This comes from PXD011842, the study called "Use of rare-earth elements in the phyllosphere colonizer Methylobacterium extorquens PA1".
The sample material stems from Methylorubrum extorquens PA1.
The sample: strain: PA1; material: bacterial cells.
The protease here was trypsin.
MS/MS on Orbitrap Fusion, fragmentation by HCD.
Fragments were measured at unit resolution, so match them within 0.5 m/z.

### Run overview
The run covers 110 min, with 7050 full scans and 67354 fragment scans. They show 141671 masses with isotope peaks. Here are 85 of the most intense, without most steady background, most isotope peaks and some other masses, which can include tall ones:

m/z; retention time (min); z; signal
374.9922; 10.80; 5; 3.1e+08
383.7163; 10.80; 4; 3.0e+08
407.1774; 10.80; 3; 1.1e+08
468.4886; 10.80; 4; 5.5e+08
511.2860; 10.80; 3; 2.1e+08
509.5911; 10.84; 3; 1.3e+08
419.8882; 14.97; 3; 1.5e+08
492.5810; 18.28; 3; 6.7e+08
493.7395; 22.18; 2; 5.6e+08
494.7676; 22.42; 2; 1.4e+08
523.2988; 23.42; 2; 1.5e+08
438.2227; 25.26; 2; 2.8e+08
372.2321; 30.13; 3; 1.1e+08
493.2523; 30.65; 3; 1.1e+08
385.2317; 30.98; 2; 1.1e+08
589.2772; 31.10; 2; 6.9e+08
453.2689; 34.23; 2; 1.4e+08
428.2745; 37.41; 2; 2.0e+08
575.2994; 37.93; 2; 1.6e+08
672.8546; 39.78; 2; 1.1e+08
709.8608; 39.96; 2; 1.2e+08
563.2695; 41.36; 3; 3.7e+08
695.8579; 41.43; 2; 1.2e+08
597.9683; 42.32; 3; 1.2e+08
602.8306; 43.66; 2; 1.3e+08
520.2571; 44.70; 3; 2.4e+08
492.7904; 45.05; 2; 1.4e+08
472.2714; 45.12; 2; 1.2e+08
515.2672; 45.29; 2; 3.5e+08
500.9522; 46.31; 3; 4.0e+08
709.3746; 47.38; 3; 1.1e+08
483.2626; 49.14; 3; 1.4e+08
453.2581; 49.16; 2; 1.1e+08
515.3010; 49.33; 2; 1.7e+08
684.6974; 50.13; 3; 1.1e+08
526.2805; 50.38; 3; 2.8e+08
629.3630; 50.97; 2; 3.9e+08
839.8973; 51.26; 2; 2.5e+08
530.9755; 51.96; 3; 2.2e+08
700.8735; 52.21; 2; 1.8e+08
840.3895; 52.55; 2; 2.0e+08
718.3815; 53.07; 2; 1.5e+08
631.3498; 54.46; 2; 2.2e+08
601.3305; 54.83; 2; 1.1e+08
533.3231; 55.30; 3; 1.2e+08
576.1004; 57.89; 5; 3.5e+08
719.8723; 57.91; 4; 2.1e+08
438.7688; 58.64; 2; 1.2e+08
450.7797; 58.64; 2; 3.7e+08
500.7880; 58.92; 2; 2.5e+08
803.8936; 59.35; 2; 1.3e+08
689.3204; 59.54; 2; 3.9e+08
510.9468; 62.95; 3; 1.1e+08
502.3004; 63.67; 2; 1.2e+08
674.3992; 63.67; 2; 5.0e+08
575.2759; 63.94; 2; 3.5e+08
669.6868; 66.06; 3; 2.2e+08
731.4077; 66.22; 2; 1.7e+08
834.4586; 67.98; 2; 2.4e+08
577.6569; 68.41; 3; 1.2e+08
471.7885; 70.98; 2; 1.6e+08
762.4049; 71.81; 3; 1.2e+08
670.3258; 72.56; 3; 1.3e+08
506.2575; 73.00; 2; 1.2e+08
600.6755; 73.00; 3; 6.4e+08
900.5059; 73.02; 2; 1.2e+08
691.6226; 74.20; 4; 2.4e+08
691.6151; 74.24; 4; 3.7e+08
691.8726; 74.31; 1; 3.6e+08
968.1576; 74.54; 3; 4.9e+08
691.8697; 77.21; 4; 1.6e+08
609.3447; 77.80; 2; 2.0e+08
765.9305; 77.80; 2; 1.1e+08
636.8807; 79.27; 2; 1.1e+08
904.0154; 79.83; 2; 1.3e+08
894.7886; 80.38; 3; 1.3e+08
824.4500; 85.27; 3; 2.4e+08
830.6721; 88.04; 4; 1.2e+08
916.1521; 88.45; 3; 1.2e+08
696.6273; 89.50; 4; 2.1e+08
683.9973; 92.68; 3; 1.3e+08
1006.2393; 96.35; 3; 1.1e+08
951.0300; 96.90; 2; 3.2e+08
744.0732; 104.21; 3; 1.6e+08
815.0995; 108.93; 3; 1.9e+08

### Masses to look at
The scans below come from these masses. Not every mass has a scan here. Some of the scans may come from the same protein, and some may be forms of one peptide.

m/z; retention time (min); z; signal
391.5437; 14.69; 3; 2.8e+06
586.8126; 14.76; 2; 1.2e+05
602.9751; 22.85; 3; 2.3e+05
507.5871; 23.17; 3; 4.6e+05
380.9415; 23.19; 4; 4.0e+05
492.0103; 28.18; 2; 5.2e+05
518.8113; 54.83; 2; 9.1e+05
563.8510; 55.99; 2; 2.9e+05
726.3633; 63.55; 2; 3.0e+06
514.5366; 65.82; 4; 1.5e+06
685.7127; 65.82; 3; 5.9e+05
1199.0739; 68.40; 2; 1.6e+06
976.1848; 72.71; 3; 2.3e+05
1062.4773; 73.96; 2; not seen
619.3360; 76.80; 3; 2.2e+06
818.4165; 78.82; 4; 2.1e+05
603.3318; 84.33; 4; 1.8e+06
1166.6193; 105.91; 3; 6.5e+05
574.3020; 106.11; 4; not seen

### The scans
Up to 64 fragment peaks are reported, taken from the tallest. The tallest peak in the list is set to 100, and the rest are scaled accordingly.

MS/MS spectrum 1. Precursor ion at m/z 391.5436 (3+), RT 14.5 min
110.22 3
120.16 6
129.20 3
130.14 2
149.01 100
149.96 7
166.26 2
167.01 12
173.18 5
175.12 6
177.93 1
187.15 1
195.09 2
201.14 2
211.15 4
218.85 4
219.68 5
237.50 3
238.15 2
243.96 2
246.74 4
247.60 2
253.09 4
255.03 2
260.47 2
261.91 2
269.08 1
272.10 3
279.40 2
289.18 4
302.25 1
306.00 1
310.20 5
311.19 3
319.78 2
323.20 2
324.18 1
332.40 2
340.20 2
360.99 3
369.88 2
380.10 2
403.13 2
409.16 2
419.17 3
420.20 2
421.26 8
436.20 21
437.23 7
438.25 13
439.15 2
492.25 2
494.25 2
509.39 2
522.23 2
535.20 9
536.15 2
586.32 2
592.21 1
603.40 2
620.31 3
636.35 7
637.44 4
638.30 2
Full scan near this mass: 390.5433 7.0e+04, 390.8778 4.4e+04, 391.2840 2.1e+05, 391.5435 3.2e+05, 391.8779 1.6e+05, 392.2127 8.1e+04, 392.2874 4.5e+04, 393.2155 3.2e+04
Proposed peptide: KGHDVTVFNR (prob. 99%)
Source protein: Putative 2-hydroxy-3-oxopropionate reductase (TK0001_3150, A0A2N9AR35, Methylorubrum extorquens)
Annotated peaks: imm(H) at 110.22 | imm(F) at 120.16 | y1 at 175.12 | y2-NH3 at 272.10 | y2 at 289.18 | y3-NH3 at 419.17 | b4-NH3 at 421.26 | y3 at 436.20 | y3 isotope at 437.23 | b4 at 438.25 | b4 isotope at 439.15 | y8^2 at 494.25 | y4 at 535.20 | y4 isotope at 536.15 | b6-H2O at 620.31 | y5 at 636.35 | y5 isotope at 637.44

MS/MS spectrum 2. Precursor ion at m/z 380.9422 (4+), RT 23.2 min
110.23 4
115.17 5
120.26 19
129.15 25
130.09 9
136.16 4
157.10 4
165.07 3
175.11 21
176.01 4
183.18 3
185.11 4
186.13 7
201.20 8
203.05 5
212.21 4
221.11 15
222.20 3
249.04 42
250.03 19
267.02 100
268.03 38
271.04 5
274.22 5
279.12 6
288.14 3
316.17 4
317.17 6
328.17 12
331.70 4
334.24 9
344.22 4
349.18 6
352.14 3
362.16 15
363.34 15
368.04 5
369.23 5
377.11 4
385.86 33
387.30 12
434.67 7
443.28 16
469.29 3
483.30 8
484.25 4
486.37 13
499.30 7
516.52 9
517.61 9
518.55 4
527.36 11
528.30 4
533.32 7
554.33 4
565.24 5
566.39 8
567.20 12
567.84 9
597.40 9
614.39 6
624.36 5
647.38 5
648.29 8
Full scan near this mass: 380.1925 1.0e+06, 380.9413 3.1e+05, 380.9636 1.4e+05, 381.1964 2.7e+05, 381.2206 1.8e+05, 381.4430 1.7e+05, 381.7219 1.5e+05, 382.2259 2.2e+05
Proposed peptide: DSGKTFDDRPNIR (prob. 99%)
Source protein: Uncharacterized protein (TK0001_4452, A0A1P8QWA0, Methylorubrum extorquens)
Annotated peaks: imm(F) at 120.26 | y1 at 175.11 | b2 at 203.05 | y2 at 288.14 | y5^2 at 328.17 | y6^2 at 385.86 | y7^2 at 443.28 | y4 at 499.30 | y9^2 at 567.20

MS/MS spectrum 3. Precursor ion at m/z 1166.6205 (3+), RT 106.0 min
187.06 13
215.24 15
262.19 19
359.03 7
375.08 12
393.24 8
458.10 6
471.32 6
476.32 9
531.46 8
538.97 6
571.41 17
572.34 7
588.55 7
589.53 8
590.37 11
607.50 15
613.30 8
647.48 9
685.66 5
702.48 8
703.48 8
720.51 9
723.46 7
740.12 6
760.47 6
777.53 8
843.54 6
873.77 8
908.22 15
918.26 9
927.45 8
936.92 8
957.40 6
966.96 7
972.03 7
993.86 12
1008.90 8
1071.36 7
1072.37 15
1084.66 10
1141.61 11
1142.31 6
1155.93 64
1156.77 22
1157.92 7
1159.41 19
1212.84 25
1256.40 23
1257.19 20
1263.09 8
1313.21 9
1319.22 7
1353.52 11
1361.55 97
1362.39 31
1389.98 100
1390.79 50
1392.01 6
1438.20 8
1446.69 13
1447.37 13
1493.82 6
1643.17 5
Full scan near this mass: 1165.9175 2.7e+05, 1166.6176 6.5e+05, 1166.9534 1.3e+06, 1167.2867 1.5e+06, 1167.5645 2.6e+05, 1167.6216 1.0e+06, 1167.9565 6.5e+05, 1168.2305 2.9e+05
Proposed peptide: TIFNMLGPLSNPAGVTAQVFGVSRPAWAEPLTR (prob. 90%)
Source protein: Anthranilate phosphoribosyltransferase (trpD, A9W900, Methylorubrum extorquens)
Annotated peaks: a2 at 187.06 | b2 at 215.24 | b4-H2O at 458.10 | b4 at 476.32 | b5 at 607.50 | b6-H2O at 702.48 | b6-NH3 at 703.48 | b6 or y13^2 at 720.51 | b7-NH3 at 760.47 | b7 at 777.53 | y18^2 at 993.86 | y22^2 at 1155.93 | y23^2 at 1212.84 | y24^2 at 1256.40 | y26^2 at 1361.55 | y27^2 at 1389.98 | y28^2 at 1446.69

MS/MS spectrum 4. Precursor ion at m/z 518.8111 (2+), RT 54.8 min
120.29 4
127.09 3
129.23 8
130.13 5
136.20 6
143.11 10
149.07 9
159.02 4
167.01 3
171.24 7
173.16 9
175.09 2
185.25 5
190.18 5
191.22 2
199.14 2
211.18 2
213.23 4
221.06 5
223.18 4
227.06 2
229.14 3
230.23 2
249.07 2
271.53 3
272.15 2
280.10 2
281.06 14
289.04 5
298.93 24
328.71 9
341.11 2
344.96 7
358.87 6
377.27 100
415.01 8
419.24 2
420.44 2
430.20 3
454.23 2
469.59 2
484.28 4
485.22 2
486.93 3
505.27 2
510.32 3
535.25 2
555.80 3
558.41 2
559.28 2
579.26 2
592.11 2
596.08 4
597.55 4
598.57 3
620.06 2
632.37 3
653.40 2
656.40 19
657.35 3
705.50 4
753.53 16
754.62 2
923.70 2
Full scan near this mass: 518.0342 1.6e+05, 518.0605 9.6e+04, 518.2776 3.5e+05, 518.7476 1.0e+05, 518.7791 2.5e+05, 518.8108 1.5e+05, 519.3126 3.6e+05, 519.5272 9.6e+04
Proposed peptide: IGLPPEALAR (prob. 98%)
Source protein: Anthranilate phosphoribosyltransferase (trpD, A9W900, Methylorubrum extorquens)
Annotated peaks: a2 at 143.11 | b2 at 171.24 | y1 at 175.09 | y2-NH3 at 229.14 | y6^2 at 328.71 | y7^2 at 377.27 | y4 at 430.20 | y6 at 656.40 | y6 isotope at 657.35 | y7 at 753.53 | y7 isotope at 754.62 | y9 at 923.70

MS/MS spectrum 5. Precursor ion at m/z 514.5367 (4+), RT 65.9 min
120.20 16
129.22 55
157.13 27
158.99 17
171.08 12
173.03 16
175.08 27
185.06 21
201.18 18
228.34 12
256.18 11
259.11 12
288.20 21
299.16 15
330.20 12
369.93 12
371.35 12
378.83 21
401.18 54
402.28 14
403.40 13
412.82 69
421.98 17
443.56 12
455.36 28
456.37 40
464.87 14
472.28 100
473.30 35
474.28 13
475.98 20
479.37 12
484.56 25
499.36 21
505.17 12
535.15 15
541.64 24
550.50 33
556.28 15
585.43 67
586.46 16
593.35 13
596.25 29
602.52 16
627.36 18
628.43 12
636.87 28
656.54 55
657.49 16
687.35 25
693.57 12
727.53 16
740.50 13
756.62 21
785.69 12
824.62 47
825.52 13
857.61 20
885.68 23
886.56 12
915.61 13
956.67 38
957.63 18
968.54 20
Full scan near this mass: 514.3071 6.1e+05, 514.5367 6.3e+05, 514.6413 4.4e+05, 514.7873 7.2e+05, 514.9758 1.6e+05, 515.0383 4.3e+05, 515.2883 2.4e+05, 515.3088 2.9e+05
Proposed peptide: AKVAFLGLGVMGSPMAGHLAK (prob. 98%)
Source protein: Putative 2-hydroxy-3-oxopropionate reductase (TK0001_3150, A0A2N9AR35, Methylorubrum extorquens)
Annotated peaks: imm(F) at 120.20 | y1-H2O at 129.22 | y2-NH3 at 201.18 | b3 at 299.16 | b8^2 at 401.18 | y8^2 at 412.82 | y9^2 at 456.37 | b5-H2O at 499.36 | y11^2 at 550.50 | y6 at 596.25 | b7 at 687.35 | y7 at 727.53 | y8 at 824.62 | y8 isotope at 825.52 | b9 at 857.61 | b10 at 956.67 | b10 isotope at 957.63 | y10 at 968.54

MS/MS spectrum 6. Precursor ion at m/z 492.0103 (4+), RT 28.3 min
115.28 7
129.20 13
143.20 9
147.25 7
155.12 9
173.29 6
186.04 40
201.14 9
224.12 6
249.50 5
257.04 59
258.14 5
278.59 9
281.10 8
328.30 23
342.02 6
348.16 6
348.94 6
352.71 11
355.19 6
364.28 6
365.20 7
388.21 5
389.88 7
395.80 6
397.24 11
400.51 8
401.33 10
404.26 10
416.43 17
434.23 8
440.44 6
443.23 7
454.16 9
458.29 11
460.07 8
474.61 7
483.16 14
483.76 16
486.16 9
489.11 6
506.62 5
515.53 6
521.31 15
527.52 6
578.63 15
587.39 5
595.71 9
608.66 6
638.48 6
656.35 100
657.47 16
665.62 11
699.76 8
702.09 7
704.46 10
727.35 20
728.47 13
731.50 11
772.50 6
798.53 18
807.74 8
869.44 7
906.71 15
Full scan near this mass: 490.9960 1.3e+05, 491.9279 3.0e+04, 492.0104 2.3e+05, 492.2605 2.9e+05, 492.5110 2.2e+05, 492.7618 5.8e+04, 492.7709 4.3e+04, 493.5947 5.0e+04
Proposed peptide: GIELVKSSAEASVVDMTTK (prob. 35%)
Source protein: DUF1508 domain-containing protein (TK0001_3315, A0A2N9ARA9, Methylorubrum extorquens), if the peptide is right
Annotated peaks: y1-H2O at 129.20 | a2 at 143.20 | y1 at 147.25 | b5^2 at 257.04 | b7^2 at 364.28 | y7^2 at 397.24 | b9-H2O^2 at 434.23 | b9^2 at 443.23 | b7 or y14^2 at 727.35

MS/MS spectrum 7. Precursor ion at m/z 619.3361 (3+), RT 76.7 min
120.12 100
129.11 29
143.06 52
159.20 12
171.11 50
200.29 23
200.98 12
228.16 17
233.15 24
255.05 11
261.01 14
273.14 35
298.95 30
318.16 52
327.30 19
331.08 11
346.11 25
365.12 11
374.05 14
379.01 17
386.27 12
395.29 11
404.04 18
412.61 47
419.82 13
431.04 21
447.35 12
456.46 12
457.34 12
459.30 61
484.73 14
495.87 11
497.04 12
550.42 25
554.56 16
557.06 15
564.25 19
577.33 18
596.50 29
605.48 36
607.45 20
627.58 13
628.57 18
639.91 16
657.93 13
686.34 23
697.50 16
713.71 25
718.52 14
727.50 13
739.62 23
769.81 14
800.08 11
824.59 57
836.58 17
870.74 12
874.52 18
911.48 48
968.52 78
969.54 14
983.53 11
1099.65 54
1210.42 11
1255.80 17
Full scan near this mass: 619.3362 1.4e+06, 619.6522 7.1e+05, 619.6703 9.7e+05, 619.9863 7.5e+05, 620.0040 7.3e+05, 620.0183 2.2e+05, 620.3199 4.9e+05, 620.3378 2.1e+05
Compared with scan 5, this peptide measures about 199.13 Da lighter. Recurring here: that scan's y6, y7, y8, y8^2, y9^2, y10 and y11^2.
Proposed peptide: VAFLGLGVMGSPMAGHLAK (prob. 99%)
Source protein: Putative 2-hydroxy-3-oxopropionate reductase (TK0001_3150, A0A2N9AR35, Methylorubrum extorquens)
Annotated peaks: imm(F) at 120.12 | y1-H2O at 129.11 | a2 at 143.06 | b2 at 171.11 | b3 at 318.16 | y3 at 331.08 | y8^2 at 412.61 | y9^2 at 456.46 | y10^2 at 484.73 | y11^2 at 550.42 | y6 at 596.50 | y13^2 at 628.57 | y15^2 at 713.71 | y7 at 727.50 | y16^2 at 769.81 | y8 at 824.59 | y9 at 911.48 | y10 at 968.52 | y10 isotope at 969.54 | y11 at 1099.65 | y13 at 1255.80

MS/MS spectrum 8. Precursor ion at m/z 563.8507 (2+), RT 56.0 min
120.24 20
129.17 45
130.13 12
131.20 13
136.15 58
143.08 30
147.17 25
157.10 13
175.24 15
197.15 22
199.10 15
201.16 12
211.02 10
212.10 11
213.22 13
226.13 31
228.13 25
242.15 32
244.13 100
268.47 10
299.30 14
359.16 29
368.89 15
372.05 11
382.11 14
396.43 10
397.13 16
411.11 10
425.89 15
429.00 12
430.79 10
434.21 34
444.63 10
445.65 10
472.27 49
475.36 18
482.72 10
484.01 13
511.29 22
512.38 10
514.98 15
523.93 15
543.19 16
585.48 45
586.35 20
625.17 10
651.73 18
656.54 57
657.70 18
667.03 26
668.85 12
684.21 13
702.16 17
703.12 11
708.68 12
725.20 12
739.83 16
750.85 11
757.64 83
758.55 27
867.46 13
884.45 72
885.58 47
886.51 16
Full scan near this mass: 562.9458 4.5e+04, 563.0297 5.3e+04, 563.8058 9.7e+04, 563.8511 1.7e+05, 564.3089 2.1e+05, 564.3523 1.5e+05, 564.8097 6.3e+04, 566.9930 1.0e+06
Proposed peptide: AAVQTAILLAR (prob. 99%)
Source protein: Uncharacterized protein (BK022_02615, A0A1S1P4L5, Methylorubrum extorquens)
Annotated peaks: b2 at 143.08 | y1-H2O at 157.10 | y1 at 175.24 | y2-H2O at 228.13 | b3 at 242.15 | y3 at 359.16 | y4 at 472.27 | y5 at 585.48 | y5 isotope at 586.35 | y6 at 656.54 | y6 isotope at 657.70 | y7 at 757.64 | y7 isotope at 758.55 | y8 at 885.58 | y8 isotope at 886.51

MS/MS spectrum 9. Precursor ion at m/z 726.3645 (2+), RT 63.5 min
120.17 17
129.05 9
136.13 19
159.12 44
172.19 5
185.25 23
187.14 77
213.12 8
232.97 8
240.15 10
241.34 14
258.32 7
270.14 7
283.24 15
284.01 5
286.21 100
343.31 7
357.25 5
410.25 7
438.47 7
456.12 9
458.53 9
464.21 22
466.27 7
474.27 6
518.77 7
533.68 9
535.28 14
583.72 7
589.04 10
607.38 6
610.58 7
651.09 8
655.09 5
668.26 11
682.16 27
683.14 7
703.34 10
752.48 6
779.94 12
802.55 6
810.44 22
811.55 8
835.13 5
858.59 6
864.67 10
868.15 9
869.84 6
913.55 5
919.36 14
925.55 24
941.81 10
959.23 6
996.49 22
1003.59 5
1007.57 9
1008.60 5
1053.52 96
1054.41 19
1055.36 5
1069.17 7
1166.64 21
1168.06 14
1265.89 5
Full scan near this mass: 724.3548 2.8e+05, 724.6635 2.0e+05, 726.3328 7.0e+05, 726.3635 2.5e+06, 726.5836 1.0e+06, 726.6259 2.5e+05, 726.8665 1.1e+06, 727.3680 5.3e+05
Proposed peptide: SVVLGADGAFAGMEK (prob. 99%)
Source protein: Putative 2-hydroxy-3-oxopropionate reductase (TK0001_3150, A0A2N9AR35, Methylorubrum extorquens)
Annotated peaks: imm(F) at 120.17 | y1-H2O at 129.05 | a2 at 159.12 | b2 at 187.14 | b3 at 286.21 | y4 at 464.21 | y5 at 535.28 | y12^2 at 583.72 | b9-H2O at 752.48 | y8 at 810.44 | y8 isotope at 811.55 | y9 at 925.55 | y10 at 996.49 | y11 at 1053.52 | y11 isotope at 1054.41 | y12 at 1166.64

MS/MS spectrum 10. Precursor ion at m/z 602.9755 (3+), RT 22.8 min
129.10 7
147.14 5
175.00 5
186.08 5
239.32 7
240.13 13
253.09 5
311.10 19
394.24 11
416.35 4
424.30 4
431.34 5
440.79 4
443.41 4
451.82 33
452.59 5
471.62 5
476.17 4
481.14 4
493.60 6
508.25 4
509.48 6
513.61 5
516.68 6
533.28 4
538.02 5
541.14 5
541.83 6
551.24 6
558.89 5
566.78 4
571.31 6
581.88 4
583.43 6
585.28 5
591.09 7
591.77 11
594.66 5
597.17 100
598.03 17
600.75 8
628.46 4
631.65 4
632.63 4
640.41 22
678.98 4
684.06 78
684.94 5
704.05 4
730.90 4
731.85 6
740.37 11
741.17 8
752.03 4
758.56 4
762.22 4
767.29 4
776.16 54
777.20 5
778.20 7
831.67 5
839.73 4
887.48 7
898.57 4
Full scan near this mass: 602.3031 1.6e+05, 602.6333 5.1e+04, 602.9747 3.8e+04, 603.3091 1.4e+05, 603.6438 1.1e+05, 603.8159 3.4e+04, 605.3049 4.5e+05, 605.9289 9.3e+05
Proposed peptide: QQALSYVDDRKGEAAR (prob. 99%)
Source protein: Uncharacterized protein (TK0001_4452, A0A1P8QWA0, Methylorubrum extorquens)
Annotated peaks: y1 at 175.00 | b2-NH3 at 240.13 | b3-NH3 at 311.10 | y7^2 at 394.24 | y8^2 at 451.82 | y10^2 at 558.89 | parent-H2O^3 at 597.17 | y11^2 at 640.41 | y12^2 at 684.06 | y13^2 at 740.37 | y14^2 at 776.16

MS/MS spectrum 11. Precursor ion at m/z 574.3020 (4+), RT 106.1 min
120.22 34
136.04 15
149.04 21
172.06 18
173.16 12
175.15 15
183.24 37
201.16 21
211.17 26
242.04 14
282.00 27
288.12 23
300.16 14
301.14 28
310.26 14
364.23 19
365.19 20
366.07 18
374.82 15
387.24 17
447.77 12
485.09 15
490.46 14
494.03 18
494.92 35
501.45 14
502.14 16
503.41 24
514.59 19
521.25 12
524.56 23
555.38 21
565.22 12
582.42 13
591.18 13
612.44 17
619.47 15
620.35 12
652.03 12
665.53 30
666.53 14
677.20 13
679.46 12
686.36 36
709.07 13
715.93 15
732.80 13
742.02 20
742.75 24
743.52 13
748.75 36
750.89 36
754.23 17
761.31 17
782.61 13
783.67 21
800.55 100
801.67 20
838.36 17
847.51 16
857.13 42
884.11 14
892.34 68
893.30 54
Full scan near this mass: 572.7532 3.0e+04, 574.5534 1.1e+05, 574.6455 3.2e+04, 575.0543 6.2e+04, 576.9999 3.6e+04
Proposed peptide: LPVTALVDQFYAEVEAMGGKR (prob. 99%)
Source protein: Putative 2-hydroxy-3-oxopropionate reductase (TK0001_3150, A0A2N9AR35, Methylorubrum extorquens)
Annotated peaks: imm(F) at 120.22 | imm(Y) at 136.04 | y1 at 175.15 | a2 at 183.24 | b2 at 211.17 | b3 or y6^2 at 310.26 | y10^2 at 524.56 | y6 at 619.47 | y12^2 at 679.46 | y14^2 at 800.55 | b15^2 at 838.36 | y8 at 847.51

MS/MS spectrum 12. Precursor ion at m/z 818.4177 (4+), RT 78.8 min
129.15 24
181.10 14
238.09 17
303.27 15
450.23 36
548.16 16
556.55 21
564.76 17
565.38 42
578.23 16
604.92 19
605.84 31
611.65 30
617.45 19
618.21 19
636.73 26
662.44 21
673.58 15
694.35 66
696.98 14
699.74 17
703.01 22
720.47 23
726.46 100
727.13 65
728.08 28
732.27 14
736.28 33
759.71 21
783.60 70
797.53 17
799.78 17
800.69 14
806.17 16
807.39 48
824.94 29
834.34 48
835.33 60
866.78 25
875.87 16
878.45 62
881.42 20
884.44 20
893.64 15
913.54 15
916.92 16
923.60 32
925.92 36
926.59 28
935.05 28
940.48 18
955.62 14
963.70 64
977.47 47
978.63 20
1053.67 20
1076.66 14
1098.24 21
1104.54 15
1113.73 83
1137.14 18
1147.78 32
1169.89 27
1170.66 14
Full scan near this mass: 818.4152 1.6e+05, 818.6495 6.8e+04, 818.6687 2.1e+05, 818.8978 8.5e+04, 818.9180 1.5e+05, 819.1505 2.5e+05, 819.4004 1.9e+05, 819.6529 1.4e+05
Proposed peptide: RVWTVHGSDGLDEITTTGPTAVVALEDGAFR (prob. 99%)
Source protein: Anthranilate phosphoribosyltransferase (trpD, A9W900, Methylorubrum extorquens) (or a close relative)
Annotated peaks: a1 at 129.15 | y4 at 450.23 | b15^3 at 556.55 | y5 at 565.38 | b11^2 at 604.92 | b12^2 at 662.44 | y13^2 at 673.58 | y6 at 694.35 | b13^2 at 727.13 | b14^2 at 783.60 | y7 at 807.39 | b15-H2O^2 at 824.94 | b15^2 at 834.34 | y8 at 878.45 | b16^2 at 884.44 | b8 at 923.60 | b17^2 at 935.05 | b18^2 at 963.70 | y9 at 977.47 | y9 isotope at 978.63 | b20-H2O^2 at 1053.67 | y10 at 1076.66 | b21^2 at 1098.24 | b22^2 or y11 at 1147.78

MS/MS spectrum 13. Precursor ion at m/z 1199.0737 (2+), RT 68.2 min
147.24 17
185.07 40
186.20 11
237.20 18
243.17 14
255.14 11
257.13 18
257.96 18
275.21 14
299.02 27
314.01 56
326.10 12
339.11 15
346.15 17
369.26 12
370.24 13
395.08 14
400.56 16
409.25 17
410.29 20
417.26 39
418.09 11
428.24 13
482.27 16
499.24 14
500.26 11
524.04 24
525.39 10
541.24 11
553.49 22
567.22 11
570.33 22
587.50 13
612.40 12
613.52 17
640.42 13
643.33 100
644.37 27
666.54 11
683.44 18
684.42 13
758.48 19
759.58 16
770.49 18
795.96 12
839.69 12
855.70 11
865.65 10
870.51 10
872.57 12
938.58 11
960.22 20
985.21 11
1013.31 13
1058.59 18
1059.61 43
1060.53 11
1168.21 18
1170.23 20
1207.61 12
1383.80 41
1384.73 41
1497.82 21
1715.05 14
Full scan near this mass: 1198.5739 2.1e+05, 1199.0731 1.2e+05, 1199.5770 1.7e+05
Proposed peptide: unknown

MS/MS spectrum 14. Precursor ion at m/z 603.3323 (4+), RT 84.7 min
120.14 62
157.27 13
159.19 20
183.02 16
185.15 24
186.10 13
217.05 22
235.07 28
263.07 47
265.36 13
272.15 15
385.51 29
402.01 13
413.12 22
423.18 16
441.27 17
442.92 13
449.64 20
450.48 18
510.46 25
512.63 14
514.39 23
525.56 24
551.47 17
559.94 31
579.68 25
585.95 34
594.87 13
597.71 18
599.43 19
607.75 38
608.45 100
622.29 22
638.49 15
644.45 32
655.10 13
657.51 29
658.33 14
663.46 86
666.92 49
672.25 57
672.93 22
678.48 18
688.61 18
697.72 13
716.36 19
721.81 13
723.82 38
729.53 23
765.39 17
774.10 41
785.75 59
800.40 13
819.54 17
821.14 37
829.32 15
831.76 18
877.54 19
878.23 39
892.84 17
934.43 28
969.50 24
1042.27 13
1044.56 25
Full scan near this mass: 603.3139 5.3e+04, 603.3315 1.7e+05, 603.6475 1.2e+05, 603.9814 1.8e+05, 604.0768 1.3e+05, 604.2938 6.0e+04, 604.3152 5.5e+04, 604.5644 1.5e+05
Proposed peptide: MVNQIAIAGAVQGLSEAIHFGKR (prob. 90%)
Source protein: Putative 2-hydroxy-3-oxopropionate reductase (TK0001_3150, A0A2N9AR35, Methylorubrum extorquens)
Annotated peaks: imm(F) at 120.14 | y11^2 at 607.75 | y5 at 644.45 | b6 at 657.51 | b6 isotope at 658.33 | y12^2 at 672.25 | y15^2 at 785.75 | y16^2 at 821.14 | y17^2 at 877.54 | b10 or y19^2 at 969.50 | y9 at 1044.56

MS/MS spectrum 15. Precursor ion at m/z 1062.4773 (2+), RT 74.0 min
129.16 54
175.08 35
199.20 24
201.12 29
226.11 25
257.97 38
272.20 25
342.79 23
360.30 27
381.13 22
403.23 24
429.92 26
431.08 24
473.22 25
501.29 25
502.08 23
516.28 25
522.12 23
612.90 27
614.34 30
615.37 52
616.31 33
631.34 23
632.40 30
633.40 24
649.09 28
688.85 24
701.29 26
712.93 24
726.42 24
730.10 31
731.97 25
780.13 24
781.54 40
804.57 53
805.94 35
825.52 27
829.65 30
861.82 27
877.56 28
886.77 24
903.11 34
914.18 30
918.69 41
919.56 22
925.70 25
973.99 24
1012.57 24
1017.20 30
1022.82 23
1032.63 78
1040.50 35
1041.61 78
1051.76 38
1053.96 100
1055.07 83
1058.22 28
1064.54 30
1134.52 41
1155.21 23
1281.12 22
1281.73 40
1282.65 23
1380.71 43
Proposed peptide: EAAAGC[Carbamidomethyl]AIVFAC[Carbamidomethyl]VGNDDDLR (prob. 99%)
Source protein: Putative 2-hydroxy-3-oxopropionate reductase (TK0001_3150, A0A2N9AR35, Methylorubrum extorquens)
Annotated peaks: y1 at 175.08 | b2 at 201.12 | b3 at 272.20 | y3 at 403.23 | y4-NH3 at 501.29 | b7 at 631.34 | b8-H2O at 726.42 | y7 at 804.57 | b9-H2O at 825.52 | parent-H2O^2 at 1053.96 | y10 at 1134.52 | y11 at 1281.73 | y11 isotope at 1282.65 | y12 at 1380.71

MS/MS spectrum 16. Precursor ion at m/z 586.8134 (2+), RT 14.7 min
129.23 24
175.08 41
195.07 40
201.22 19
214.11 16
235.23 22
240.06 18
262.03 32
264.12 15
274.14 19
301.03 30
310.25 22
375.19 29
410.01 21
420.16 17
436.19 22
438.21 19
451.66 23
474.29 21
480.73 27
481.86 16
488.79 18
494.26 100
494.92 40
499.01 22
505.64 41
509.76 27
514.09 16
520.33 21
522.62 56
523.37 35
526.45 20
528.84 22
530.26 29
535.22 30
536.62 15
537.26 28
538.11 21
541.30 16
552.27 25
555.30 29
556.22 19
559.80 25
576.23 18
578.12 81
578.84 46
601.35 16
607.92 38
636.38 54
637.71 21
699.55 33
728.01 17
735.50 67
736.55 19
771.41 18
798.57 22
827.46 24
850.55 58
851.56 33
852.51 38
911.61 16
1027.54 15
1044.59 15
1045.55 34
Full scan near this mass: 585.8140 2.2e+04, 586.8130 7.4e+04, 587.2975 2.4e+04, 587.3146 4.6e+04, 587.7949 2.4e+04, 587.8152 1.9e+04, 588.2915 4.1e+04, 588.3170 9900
The same neutral mass as scan 1, in a different charge state and at about the same time. The peaks in common include that scan's b4, y1, y3, y4, y5 and y8^2.
Proposed peptide: KGHDVTVFNR (prob. 99%)
Source protein: Putative 2-hydroxy-3-oxopropionate reductase (TK0001_3150, A0A2N9AR35, Methylorubrum extorquens)
Annotated peaks: y1 at 175.08 | b4-H2O at 420.16 | y3 at 436.19 | b4 at 438.21 | y8^2 at 494.26 | b5-NH3 at 520.33 | y9^2 at 522.62 | y4 at 535.22 | b5 at 537.26 | parent-H2O^2 at 578.12 | y5 at 636.38 | y6 at 735.50 | y6 isotope at 736.55 | y7 at 850.55 | y7 isotope at 851.56 | y9-NH3 at 1027.54 | y9 at 1044.59

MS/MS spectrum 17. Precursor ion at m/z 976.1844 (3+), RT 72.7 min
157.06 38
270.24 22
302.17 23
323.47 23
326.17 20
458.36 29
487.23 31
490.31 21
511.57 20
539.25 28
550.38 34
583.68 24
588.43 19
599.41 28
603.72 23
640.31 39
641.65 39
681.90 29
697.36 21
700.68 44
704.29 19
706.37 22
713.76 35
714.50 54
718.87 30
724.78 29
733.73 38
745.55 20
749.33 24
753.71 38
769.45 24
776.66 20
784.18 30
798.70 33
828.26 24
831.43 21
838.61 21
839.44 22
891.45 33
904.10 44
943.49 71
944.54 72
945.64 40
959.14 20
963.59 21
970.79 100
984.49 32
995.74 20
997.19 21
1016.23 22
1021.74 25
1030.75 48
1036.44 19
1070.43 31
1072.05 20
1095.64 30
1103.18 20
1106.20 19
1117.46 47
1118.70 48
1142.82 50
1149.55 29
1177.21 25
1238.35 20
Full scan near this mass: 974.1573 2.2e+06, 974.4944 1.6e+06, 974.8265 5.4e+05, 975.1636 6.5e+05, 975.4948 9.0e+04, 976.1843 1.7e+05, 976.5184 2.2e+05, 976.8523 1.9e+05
Proposed peptide: LLVKEGDEVSAGQVVATISSPETEAQLR (prob. 90%)
Source protein: Efflux transporter periplasmic adaptor subunit (BK022_05505, A0A1S1P8C5, Methylorubrum extorquens)
Annotated peaks: y1-H2O at 157.06 | b3 at 326.17 | y4 at 487.23 | b6 at 640.31 | b14-H2O^2 at 704.29 | b14^2 at 713.76 | b16^2 at 798.70 | y7-H2O at 828.26 | y8 at 943.49 | y19-H2O^2 at 963.59 | b10 at 1070.43 | y10 at 1117.46

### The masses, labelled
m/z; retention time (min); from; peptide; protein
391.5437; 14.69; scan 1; KGHDVTVFNR; Putative 2-hydroxy-3-oxopropionate reductase (A0A2N9AR35)
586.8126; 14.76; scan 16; KGHDVTVFNR; Putative 2-hydroxy-3-oxopropionate reductase (A0A2N9AR35)
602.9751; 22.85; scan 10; QQALSYVDDRKGEAAR; Uncharacterized protein (A0A1P8QWA0)
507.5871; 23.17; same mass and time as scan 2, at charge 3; DSGKTFDDRPNIR; Uncharacterized protein (A0A1P8QWA0)
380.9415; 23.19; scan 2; DSGKTFDDRPNIR; Uncharacterized protein (A0A1P8QWA0)
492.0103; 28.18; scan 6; GIELVKSSAEASVVDMTTK (only a guess); DUF1508 domain-containing protein (A0A2N9ARA9), if the peptide is right
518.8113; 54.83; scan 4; IGLPPEALAR; trpD
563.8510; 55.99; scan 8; AAVQTAILLAR; Uncharacterized protein (A0A1S1P4L5)
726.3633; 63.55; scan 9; SVVLGADGAFAGMEK; Putative 2-hydroxy-3-oxopropionate reductase (A0A2N9AR35)
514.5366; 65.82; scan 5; AKVAFLGLGVMGSPMAGHLAK; Putative 2-hydroxy-3-oxopropionate reductase (A0A2N9AR35)
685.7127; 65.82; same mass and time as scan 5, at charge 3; AKVAFLGLGVMGSPMAGHLAK; Putative 2-hydroxy-3-oxopropionate reductase (A0A2N9AR35)
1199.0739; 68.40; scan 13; unknown; -
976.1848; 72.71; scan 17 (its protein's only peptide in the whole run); LLVKEGDEVSAGQVVATISSPETEAQLR; Efflux transporter periplasmic adaptor subunit (A0A1S1P8C5) (rests on one peptide)
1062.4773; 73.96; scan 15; EAAAGC[Carbamidomethyl]AIVFAC[Carbamidomethyl]VGNDDDLR; Putative 2-hydroxy-3-oxopropionate reductase (A0A2N9AR35)
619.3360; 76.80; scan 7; VAFLGLGVMGSPMAGHLAK; Putative 2-hydroxy-3-oxopropionate reductase (A0A2N9AR35)
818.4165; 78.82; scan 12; RVWTVHGSDGLDEITTTGPTAVVALEDGAFR; trpD (or a close relative)
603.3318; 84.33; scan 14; MVNQIAIAGAVQGLSEAIHFGKR; Putative 2-hydroxy-3-oxopropionate reductase (A0A2N9AR35)
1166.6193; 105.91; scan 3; TIFNMLGPLSNPAGVTAQVFGVSRPAWAEPLTR; trpD
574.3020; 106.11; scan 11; LPVTALVDQFYAEVEAMGGKR; Putative 2-hydroxy-3-oxopropionate reductase (A0A2N9AR35)

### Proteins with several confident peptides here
- Scans 1, 5, 7, 9, 11, 14, 15 and 16: 7 peptides of Putative 2-hydroxy-3-oxopropionate reductase (TK0001_3150, A0A2N9AR35, Methylorubrum extorquens). These scans cover residues 2-32, 54-88, 173-195 and 256-276 of its 288 residues.
- Scans 2 and 10: 2 peptides of Uncharacterized protein (TK0001_4452, A0A1P8QWA0, Methylorubrum extorquens). These scans cover residues 49-64 and 75-87 of its 159 residues.
- Scans 3, 4 and 12: 3 peptides of Anthranilate phosphoribosyltransferase (trpD, A9W900, Methylorubrum extorquens). These scans cover residues 132-141, 174-206 and 215-245 of its 337 residues. 1 of the peptides could also come from a close relative.